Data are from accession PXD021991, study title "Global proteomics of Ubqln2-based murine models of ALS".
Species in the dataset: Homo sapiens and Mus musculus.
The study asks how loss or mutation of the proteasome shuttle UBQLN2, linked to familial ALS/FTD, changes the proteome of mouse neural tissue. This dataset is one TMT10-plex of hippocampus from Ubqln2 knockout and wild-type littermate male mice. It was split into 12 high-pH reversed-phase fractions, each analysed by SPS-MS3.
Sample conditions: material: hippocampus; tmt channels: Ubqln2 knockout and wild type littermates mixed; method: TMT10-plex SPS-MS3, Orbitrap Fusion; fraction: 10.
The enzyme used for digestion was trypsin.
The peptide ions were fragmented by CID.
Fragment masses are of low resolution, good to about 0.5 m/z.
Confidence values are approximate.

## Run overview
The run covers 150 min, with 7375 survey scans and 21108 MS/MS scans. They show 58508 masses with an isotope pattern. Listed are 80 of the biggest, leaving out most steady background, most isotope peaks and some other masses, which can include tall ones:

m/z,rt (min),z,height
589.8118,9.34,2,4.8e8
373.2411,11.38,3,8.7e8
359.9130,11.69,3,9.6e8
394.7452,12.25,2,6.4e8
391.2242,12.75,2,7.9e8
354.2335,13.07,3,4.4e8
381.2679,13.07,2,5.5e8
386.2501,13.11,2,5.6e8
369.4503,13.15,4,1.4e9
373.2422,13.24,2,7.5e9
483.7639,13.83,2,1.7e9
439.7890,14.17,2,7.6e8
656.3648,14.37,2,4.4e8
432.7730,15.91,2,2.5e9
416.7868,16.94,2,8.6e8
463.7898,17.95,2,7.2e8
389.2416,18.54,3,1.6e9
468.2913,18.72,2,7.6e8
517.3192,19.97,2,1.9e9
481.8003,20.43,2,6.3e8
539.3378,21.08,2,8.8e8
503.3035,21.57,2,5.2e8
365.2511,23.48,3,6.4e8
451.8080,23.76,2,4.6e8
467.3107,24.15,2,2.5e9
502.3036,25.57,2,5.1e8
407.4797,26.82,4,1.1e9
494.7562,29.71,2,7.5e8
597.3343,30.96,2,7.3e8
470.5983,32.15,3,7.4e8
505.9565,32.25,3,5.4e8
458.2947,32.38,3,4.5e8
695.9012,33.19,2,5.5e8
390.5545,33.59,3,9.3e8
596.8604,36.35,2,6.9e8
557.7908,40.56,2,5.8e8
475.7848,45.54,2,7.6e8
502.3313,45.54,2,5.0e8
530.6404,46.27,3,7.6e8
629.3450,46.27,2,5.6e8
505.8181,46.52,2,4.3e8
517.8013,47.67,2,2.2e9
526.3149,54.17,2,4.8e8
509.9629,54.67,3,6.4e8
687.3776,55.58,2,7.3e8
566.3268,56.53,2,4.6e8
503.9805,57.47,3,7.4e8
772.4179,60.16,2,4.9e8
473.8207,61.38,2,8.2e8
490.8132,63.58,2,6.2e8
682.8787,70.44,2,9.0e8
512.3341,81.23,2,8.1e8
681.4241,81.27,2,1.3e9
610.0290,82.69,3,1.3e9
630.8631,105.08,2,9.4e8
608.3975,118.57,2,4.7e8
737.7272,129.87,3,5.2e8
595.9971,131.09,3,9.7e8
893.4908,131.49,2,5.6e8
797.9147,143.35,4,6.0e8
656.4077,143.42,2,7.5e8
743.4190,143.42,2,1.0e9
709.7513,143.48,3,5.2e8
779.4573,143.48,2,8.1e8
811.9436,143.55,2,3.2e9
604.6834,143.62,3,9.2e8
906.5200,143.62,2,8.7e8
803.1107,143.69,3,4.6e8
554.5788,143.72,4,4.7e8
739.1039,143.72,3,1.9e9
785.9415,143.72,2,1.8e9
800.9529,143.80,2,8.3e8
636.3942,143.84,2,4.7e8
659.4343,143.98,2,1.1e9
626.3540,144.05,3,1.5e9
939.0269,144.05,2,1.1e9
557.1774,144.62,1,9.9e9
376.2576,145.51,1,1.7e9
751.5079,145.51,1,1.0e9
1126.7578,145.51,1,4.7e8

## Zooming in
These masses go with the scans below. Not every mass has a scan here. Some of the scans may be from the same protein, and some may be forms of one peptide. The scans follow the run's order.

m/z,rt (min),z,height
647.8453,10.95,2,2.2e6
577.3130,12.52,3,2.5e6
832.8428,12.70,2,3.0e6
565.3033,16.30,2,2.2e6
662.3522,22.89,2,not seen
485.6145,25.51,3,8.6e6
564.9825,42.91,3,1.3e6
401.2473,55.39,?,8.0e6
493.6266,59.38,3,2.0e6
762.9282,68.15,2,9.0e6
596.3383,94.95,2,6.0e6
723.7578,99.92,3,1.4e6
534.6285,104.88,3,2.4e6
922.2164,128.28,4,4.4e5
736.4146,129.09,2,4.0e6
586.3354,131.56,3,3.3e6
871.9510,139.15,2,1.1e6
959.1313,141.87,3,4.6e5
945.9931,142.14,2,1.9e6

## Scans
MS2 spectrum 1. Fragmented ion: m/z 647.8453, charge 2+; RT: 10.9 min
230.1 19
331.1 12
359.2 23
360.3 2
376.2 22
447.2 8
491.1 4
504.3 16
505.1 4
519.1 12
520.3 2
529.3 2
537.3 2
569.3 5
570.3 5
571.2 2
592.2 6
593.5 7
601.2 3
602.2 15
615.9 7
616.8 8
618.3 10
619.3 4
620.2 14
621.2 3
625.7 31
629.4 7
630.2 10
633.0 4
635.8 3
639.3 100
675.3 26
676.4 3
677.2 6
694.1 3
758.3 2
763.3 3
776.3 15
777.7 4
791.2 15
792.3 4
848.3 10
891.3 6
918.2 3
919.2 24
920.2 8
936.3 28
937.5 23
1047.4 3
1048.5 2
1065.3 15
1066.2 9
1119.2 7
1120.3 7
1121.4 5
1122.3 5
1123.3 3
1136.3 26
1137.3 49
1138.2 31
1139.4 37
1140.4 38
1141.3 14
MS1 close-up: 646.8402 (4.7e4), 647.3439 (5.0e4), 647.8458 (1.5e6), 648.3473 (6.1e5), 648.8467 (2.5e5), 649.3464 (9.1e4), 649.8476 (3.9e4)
Leading candidate: (+229.16)-EC(+57.02)TGNGAK(+229.16) [0.99]
Assigned peaks: {"y7": 936.3, "y5": 675.3, "b7": 919.2, "b1 or y1-NH3": 359.2, "y1": 376.2, "y3": 504.3, "y6": 776.3, "b3-H2O": 602.2, "b5": 791.2, "b3": 620.2, "a1": 331.1, "b2": 519.1, "y4": 618.3, "b6": 848.3, "b7 isotope": 920.2, "y2": 447.2, "b4": 677.2, "a3": 592.2, "a7": 891.3, "b5 isotope": 792.3, "a2": 491.1, "y3 isotope": 505.1, "y4 isotope": 619.3, "b3 isotope": 621.2, "a5": 763.3, "y4-NH3": 601.2, "y5 isotope": 676.4, "y6-H2O": 758.3, "b2 isotope": 520.3}

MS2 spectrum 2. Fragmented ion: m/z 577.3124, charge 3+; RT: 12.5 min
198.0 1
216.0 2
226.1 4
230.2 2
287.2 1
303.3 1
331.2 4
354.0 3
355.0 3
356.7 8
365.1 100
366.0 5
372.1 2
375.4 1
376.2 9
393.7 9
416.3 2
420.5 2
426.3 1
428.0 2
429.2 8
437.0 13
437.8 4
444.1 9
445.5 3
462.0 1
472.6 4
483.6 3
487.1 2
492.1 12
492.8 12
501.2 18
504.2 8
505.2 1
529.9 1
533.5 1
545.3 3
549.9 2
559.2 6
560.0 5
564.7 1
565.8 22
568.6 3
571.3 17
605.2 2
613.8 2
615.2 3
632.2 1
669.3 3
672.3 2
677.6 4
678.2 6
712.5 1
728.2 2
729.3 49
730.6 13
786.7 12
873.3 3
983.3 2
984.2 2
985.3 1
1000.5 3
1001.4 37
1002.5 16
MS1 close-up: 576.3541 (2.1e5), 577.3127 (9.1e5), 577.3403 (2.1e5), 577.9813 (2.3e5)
Leading candidate: (+229.16)-AQWNQLQQLDTR [0.80]; alternatively something unlisted [0.20]
Assigned peaks: {"b4++": 365.1, "b4": 729.3, "y8": 1001.4, "y8++": 501.2, "p-H2O+++": 571.3, "y8 isotope": 1002.5, "y7++": 437.0, "b2": 429.2, "y4": 504.2, "y7": 873.3, "y4-NH3": 487.1, "b8++": 613.8, "y4 isotope": 505.2}

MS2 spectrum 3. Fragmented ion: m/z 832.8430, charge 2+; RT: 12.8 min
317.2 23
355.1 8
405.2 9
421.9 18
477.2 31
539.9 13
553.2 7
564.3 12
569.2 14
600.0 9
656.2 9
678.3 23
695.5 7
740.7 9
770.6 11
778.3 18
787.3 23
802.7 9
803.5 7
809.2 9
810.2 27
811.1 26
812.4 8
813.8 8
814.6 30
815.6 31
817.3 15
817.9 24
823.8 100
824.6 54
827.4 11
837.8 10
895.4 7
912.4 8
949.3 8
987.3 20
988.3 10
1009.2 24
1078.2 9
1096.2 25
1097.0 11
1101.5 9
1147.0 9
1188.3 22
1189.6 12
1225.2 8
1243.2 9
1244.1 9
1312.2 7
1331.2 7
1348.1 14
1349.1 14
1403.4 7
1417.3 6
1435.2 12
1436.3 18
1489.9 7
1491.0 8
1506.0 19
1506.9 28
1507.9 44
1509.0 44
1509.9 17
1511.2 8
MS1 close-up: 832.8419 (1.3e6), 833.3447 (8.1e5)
Leading candidate: (+229.16)-SC(+57.02)SNC(+57.02)GNSFC(+57.02)SR [0.99]
Assigned peaks: {"p-H2O++": 823.8, "b2": 477.2, "a5 or y7-NH3": 810.2, "b8": 1096.2, "b7": 1009.2, "b1": 317.2, "b4": 678.3, "y10": 1188.3, "y8": 987.3, "y3": 421.9, "y4": 569.2, "b3": 564.3, "y7": 827.4, "b8 isotope": 1097.0, "y8 isotope": 988.3, "y5": 656.2, "b8-H2O": 1078.2, "y7-H2O": 809.2, "y9": 1101.5, "b9": 1243.2, "y3-NH3 or y7-H2O++": 405.2, "b10": 1403.4, "b6": 895.4, "y11-NH3": 1331.2}

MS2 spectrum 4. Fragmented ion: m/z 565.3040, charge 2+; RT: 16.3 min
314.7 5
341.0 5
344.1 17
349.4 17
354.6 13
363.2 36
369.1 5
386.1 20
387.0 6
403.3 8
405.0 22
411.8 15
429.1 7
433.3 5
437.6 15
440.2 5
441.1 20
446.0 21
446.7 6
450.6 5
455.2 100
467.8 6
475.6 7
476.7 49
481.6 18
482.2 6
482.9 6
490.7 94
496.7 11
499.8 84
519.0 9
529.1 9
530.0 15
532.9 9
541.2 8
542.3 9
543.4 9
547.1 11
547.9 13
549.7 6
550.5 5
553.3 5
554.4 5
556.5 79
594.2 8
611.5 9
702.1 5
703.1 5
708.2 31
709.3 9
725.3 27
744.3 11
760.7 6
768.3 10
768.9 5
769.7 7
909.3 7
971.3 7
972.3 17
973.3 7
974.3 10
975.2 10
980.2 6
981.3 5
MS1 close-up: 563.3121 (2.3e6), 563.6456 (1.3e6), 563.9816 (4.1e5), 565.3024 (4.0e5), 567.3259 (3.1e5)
Leading candidate: (+229.16)-RPQNPSAM [0.99]
Assigned peaks: {"a2": 455.2, "b7++": 490.7, "p-H2O++": 556.5, "b4++": 363.2, "b4-NH3": 708.2, "b4": 725.3, "y4": 405.0, "b1": 386.1, "b5++": 411.8, "y7": 744.3, "b3": 611.5, "b4-NH3 isotope": 709.3, "y5": 519.0, "b3-NH3": 594.2, "b6": 909.3}

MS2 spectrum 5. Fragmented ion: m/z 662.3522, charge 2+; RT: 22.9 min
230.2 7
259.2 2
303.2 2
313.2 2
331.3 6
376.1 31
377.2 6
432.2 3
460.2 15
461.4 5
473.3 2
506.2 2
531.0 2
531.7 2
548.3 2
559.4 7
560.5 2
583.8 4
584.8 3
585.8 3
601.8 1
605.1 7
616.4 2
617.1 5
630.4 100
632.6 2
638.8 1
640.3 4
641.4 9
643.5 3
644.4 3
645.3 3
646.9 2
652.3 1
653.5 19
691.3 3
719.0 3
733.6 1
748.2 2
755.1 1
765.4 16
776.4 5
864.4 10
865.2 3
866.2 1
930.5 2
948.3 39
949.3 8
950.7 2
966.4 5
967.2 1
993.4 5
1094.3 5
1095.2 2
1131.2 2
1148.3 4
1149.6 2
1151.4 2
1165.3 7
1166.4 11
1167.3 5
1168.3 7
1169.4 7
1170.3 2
Leading candidate: (+229.16)-TEVC(+57.02)GGDK(+229.16) [0.99]
Assigned peaks: {"b7": 948.3, "y1": 376.1, "p-H2O++": 653.5, "y5": 765.4, "b2": 460.2, "y6": 864.4, "b7 isotope": 949.3, "b3": 559.4, "b1": 331.3, "y1 isotope": 377.2, "y7": 993.4, "b2 isotope": 461.4, "b5": 776.4, "a2": 432.2, "a4": 691.3, "y6 isotope": 865.2, "b7-H2O": 930.5, "y2-H2O": 473.3, "y3": 548.3, "b3 isotope": 560.5}

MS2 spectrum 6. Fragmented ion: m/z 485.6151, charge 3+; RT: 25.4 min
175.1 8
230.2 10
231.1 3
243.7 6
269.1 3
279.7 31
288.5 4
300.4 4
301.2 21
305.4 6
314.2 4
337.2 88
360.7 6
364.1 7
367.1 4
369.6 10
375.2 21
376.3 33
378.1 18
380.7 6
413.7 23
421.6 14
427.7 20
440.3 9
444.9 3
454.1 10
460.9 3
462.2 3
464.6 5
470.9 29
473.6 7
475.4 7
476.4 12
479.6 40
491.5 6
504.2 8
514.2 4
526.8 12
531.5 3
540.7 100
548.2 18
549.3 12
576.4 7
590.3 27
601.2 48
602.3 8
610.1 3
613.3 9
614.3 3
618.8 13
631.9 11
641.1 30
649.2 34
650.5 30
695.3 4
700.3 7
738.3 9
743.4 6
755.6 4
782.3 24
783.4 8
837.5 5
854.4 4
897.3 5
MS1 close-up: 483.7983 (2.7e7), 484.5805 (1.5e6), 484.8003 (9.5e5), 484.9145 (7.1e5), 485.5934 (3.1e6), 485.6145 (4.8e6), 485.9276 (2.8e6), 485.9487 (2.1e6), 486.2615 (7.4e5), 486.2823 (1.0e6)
Leading candidate: (+229.16)-RPGSQVPEVTR [0.99]
Assigned peaks: {"b8++": 540.7, "y5": 601.2, "p-H2O+++": 479.6, "b10++": 641.1, "b9++": 590.3, "y3": 375.2, "y5++": 301.2, "b6++": 427.7, "b5++": 378.1, "b7++": 476.4, "b10-H2O++": 631.9, "y5 isotope": 602.3, "y1": 175.1, "y4": 504.2, "y6": 700.3, "b5": 755.6, "b6": 854.4, "b4++": 314.2}

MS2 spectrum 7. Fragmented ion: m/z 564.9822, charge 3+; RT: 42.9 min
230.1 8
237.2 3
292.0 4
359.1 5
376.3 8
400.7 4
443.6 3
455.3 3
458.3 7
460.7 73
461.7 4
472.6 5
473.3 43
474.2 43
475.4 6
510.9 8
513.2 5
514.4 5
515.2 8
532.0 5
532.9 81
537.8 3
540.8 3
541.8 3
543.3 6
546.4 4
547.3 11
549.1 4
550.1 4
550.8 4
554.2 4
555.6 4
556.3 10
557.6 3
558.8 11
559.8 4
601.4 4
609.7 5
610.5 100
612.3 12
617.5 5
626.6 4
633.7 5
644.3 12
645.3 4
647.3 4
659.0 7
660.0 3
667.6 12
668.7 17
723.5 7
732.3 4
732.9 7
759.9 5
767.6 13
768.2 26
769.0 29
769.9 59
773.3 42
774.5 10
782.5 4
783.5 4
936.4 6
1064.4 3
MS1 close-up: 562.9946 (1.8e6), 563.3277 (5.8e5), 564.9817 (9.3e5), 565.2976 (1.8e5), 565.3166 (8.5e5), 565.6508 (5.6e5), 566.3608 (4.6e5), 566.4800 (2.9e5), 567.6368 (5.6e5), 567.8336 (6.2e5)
Leading candidate: (+229.16)-EN(+0.98)GLEYQRPK(+229.16) [0.98]
Assigned peaks: {"y8++": 610.5, "b7++": 532.9, "y5++": 460.7, "b2": 474.2, "y2": 473.3, "b5": 773.3, "y3-NH3": 612.3, "y9++": 667.6, "b4": 644.3, "y1": 376.3, "b6": 936.4, "b3-H2O": 513.2, "b1": 359.1, "b4 isotope": 645.3, "b7": 1064.4, "y2-H2O": 455.3}

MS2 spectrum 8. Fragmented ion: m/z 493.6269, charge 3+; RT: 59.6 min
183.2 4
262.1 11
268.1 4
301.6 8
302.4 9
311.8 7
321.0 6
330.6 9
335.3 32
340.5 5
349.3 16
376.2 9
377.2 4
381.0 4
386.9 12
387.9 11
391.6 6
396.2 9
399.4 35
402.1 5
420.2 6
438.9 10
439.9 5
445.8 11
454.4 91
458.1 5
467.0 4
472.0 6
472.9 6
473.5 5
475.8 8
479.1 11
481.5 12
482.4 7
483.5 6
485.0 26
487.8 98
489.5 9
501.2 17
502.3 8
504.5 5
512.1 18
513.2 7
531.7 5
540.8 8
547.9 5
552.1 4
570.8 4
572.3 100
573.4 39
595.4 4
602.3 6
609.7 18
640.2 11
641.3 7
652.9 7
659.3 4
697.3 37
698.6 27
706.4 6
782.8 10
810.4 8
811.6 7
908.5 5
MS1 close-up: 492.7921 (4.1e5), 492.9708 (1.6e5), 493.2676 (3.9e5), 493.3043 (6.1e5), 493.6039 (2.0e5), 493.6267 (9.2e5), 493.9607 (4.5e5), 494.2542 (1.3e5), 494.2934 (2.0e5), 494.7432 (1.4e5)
Leading candidate: (+229.16)-TAVAPLGQLHSR [0.99]
Assigned peaks: {"b4": 572.3, "p-H2O+++": 487.8, "y8++": 454.4, "b4 isotope": 573.4, "y6": 697.3, "y3": 399.4, "b5++": 335.3, "b10++": 609.7, "y4": 512.1, "b3": 501.2, "y6++": 349.3, "y5": 640.2, "y2": 262.1, "y7": 810.4, "b9++": 540.8, "b11++": 652.9, "y4 isotope": 513.2, "b7++": 420.2, "b2": 402.1}

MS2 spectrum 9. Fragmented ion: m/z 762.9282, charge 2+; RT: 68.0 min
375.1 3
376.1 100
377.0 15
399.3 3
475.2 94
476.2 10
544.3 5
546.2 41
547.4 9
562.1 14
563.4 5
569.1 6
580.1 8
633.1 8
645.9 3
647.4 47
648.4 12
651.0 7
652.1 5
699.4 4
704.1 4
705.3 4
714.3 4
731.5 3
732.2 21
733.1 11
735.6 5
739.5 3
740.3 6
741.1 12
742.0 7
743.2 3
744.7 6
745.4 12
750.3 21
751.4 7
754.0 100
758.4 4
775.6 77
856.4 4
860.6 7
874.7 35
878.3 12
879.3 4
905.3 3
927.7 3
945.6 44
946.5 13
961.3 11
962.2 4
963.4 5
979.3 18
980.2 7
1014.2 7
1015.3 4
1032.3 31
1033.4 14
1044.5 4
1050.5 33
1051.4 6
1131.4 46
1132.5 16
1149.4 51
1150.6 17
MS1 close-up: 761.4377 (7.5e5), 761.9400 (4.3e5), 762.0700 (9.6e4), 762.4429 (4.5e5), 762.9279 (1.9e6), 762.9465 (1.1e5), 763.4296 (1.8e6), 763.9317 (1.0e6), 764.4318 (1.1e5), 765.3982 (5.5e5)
Leading candidate: TEYSVAVQTAVK(+229.16) [0.99]
Assigned peaks: {"p-H2O++": 754.0, "y1": 376.1, "y2": 475.2, "y5": 775.6, "b11": 1149.4, "y4": 647.4, "y9": 1131.4, "y7": 945.6, "y3": 546.2, "y6": 874.7, "b10": 1050.5, "b10-H2O": 1032.3, "b7": 750.3, "b7-H2O": 732.2, "b9": 979.3, "y1 isotope": 377.0, "b5-H2O": 562.1, "y7 isotope": 946.5, "b8": 878.3, "y4 isotope": 648.4, "b9-H2O": 961.3, "b7-H2O isotope": 733.1, "y2 isotope": 476.2, "y3 isotope": 547.4, "b5": 580.1, "b6-H2O": 633.1, "b7 isotope": 751.4, "b9 isotope": 980.2, "b10 isotope": 1051.4, "b8 isotope": 879.3, "y6-H2O": 856.4, "y8": 1044.5}

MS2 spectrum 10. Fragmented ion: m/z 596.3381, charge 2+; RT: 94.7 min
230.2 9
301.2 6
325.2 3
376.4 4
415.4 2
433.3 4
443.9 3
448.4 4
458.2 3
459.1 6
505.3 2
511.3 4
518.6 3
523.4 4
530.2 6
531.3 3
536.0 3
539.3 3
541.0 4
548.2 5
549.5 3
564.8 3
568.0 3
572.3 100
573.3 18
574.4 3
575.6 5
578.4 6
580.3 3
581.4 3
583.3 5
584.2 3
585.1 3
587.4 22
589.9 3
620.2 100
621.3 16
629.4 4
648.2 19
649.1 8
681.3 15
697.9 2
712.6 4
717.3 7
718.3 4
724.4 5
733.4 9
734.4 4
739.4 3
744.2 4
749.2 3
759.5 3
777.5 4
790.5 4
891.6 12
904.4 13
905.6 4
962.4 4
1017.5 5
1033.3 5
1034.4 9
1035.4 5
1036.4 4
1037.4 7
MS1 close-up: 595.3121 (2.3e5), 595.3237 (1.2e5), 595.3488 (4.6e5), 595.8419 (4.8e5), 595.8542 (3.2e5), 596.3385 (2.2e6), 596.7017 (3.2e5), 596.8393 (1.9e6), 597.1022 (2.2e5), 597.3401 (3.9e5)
Leading candidate: (+229.16)-AFGDLGNLR [0.99]
Assigned peaks: {"b4": 620.2, "y5": 572.3, "p-H2O++": 587.4, "y5 isotope": 573.3, "b4 isotope": 621.3, "b7": 904.4, "y8": 891.6, "y4++": 230.2, "b5": 733.4, "b1": 301.2, "y4": 459.1, "b8": 1017.5, "b7 isotope": 905.6, "b6": 790.5, "b2": 448.4, "b5 isotope": 734.4, "b3": 505.3}

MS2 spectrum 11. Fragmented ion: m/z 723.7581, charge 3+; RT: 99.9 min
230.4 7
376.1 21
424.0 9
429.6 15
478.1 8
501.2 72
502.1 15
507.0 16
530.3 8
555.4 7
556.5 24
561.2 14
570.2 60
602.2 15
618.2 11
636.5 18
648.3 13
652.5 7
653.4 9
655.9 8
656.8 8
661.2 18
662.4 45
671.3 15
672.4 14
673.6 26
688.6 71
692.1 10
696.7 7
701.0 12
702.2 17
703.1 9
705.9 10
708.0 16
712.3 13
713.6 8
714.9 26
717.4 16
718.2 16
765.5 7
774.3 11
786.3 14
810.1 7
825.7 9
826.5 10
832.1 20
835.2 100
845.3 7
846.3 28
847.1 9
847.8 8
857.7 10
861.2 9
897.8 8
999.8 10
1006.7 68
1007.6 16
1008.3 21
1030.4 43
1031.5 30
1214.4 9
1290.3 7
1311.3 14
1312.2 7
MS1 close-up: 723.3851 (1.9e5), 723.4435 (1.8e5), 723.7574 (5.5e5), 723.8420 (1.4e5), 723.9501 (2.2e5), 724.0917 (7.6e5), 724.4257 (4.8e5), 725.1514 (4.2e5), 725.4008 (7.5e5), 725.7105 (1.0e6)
Leading candidate: (+229.16)-GVDK(+229.16)PPSPSPIEMK(+229.16) [0.90]
Assigned peaks: {"y11++": 835.2, "b3": 501.2, "b7++": 570.2, "b9++": 662.4, "y7": 1030.4, "y7 isotope": 1031.5, "y5": 846.3, "y1": 376.1, "b12++": 832.1, "b4++": 429.6, "b3 isotope": 502.1, "b7-H2O++": 561.2, "y3-H2O": 618.2, "y5 isotope": 847.1, "y9": 1214.4, "b9-H2O++": 653.4, "y10++": 656.8, "b5++": 478.1, "b13++": 897.8}

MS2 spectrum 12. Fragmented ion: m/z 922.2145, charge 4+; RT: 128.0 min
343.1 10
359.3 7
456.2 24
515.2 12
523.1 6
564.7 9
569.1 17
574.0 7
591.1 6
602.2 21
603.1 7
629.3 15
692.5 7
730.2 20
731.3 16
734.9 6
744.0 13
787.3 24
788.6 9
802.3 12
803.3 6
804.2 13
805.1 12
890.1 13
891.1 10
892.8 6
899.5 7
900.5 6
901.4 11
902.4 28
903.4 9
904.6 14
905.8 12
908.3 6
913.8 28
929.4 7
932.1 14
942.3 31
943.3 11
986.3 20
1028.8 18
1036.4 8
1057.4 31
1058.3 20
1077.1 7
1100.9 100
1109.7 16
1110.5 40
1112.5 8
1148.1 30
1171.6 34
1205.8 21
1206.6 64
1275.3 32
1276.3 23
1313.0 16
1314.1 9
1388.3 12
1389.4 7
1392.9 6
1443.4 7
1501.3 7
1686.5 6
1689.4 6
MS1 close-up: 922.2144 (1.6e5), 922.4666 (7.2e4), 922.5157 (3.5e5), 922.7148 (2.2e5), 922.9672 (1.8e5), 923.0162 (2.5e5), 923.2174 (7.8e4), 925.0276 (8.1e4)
Leading candidate: (+229.16)-N(+0.98)GAEQPFATEPNK(+229.16)PMGAPEAQC(+57.02)VAESGVLAR [0.80]; alternatively something unlisted [0.20]
Assigned peaks: {"y19++ or b17++": 1100.9, "y21++": 1206.6, "b3-NH3": 456.2, "y6 or b4": 602.2, "y26+++": 986.3, "b5": 730.2, "y27+++": 1028.8, "y7": 731.3, "b21++": 1313.0, "y14++ or b12++": 744.0, "y5": 515.2, "y8": 802.3, "y9": 901.4, "b15++": 1036.4, "y3": 359.3, "y8 isotope": 803.3}

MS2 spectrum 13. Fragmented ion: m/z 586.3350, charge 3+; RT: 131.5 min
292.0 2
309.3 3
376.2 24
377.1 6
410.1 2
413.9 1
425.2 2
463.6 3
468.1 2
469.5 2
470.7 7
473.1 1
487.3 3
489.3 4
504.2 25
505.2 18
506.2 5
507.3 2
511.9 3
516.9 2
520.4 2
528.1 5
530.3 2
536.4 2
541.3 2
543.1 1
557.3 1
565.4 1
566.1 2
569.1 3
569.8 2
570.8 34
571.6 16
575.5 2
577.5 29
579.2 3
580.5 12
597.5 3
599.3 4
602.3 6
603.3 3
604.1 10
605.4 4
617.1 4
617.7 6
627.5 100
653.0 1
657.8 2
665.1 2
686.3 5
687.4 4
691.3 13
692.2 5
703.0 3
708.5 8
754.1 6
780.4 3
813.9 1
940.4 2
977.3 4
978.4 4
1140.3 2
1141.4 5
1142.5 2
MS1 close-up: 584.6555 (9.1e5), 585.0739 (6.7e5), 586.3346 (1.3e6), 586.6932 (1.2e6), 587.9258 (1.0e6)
Leading candidate: (+229.16)-DELVYQYLQK(+229.16) [0.98]
Assigned peaks: {"b8++": 627.5, "b7++": 570.8, "y7-NH3++": 577.5, "y2": 504.2, "y1": 376.2, "b9++": 691.3, "p-H2O+++": 580.5, "y1 isotope": 377.1, "b4": 686.3, "b6++": 489.3, "y4": 780.4, "y2-NH3": 487.3, "b5++": 425.2}

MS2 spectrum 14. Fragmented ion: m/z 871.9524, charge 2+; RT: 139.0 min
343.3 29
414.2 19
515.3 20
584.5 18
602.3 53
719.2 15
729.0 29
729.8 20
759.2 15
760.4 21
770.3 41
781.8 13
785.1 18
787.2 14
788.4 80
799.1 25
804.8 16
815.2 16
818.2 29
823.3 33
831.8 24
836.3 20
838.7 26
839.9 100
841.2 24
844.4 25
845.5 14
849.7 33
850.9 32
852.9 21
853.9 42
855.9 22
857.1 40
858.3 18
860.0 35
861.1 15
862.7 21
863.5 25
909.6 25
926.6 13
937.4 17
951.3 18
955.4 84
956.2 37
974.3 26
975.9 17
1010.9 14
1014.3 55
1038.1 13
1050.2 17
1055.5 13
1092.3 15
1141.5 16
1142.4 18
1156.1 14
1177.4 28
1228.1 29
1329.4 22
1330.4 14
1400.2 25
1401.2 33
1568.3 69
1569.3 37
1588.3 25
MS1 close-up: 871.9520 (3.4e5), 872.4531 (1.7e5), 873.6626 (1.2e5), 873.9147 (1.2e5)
Leading candidate: (+229.16)-LATSWPEYYIDR [0.99]
Assigned peaks: {"y7": 955.4, "b5": 788.4, "b7": 1014.3, "b4": 602.3, "b5-H2O": 770.3, "y7 isotope": 956.2, "y5": 729.0, "b8": 1177.4, "y6-NH3": 841.2, "y10": 1329.4, "p-H2O++": 862.7, "b3": 515.3, "b2": 414.2, "y6": 858.3, "y8": 1141.5, "y10 isotope": 1330.4}

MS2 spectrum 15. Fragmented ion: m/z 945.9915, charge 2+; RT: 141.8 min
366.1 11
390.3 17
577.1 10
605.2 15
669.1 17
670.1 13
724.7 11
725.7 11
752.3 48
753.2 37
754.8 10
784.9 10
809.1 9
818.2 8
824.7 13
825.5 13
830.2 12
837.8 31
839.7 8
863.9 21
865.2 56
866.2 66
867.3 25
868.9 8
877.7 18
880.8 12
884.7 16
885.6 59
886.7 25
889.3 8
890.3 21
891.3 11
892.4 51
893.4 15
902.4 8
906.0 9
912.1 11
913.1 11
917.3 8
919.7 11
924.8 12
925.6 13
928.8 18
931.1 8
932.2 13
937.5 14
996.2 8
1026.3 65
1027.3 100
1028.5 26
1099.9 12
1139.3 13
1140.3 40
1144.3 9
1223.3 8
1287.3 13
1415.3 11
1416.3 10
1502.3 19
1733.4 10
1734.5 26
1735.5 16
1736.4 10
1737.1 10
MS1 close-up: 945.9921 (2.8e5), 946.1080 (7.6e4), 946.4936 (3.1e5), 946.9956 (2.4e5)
Leading candidate: not identified

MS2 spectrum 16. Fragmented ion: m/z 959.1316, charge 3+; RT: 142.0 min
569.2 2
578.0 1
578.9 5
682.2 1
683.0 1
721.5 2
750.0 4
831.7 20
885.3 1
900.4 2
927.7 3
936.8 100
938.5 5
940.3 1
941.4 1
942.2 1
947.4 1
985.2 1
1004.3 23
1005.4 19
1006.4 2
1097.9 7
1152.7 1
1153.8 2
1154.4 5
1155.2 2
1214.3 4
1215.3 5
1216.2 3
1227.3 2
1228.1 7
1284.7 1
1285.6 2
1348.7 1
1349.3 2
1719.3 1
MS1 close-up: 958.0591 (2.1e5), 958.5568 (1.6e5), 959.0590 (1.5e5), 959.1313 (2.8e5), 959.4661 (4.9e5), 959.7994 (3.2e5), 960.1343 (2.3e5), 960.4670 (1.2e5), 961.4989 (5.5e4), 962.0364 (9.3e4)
Leading candidate: (+229.16)-ENVPEDSRPSTGYPLPPQIFNEC(+57.02) [0.99]
Assigned peaks: {"b15++": 936.8, "y8": 1004.3, "b13++": 831.7, "b20++": 1228.1, "b18++": 1097.9, "b19++": 1154.4, "b8++": 578.9, "y16++": 938.5, "b12++": 750.0, "y10": 1214.3, "b11++": 721.5}

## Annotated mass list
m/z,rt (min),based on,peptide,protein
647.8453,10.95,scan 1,(+229.16)-EC(+57.02)TGNGAK(+229.16),Jph3
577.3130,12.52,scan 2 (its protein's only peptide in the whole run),(+229.16)-AQWNQLQQLDTR (uncertain),"Stat3, if the peptide is right (rests on one peptide)"
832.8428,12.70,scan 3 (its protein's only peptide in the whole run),(+229.16)-SC(+57.02)SNC(+57.02)GNSFC(+57.02)SR,Zfyve27 (rests on one peptide)
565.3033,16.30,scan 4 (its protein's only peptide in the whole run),(+229.16)-RPQNPSAM,Hm13 (or a close relative) (rests on one peptide)
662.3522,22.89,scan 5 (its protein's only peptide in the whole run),(+229.16)-TEVC(+57.02)GGDK(+229.16),Igf1r (rests on one peptide)
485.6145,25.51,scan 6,(+229.16)-RPGSQVPEVTR,Daam2
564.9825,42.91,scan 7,(+229.16)-EN(+0.98)GLEYQRPK(+229.16),Jph3
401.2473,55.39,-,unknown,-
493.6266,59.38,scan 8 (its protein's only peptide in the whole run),(+229.16)-TAVAPLGQLHSR,Tmppe (rests on one peptide)
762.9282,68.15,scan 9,TEYSVAVQTAVK(+229.16),Phyhip
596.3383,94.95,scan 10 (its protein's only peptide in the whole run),(+229.16)-AFGDLGNLR,Slitrk5 (rests on one peptide)
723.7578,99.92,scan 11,(+229.16)-GVDK(+229.16)PPSPSPIEMK(+229.16),Bcl11a (or a close relative)
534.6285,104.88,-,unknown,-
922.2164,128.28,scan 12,(+229.16)-N(+0.98)GAEQPFATEPNK(+229.16)PMGAPEAQC(+57.02)VAESGVLAR (uncertain),"Osbpl11, if the peptide is right"
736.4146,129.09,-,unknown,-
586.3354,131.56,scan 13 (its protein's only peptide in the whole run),(+229.16)-DELVYQYLQK(+229.16),Nhlrc2 (rests on one peptide)
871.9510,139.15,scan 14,(+229.16)-LATSWPEYYIDR,Daam2
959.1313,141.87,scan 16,(+229.16)-ENVPEDSRPSTGYPLPPQIFNEC(+57.02),Sh3bgrl
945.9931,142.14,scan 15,unknown,-

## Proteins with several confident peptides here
- Scans 1 and 7: 2 peptides of Junctophilin-3 (Jph3, Q9ET77). These scans cover residues 99-106 and 427-436 of its 744 residues.
- Scans 6 and 14: 2 peptides of Disheveled-associated activator of morphogenesis 2 (Daam2, Q80U19). These scans cover residues 94-105 and 1096-1106 of its 1115 residues.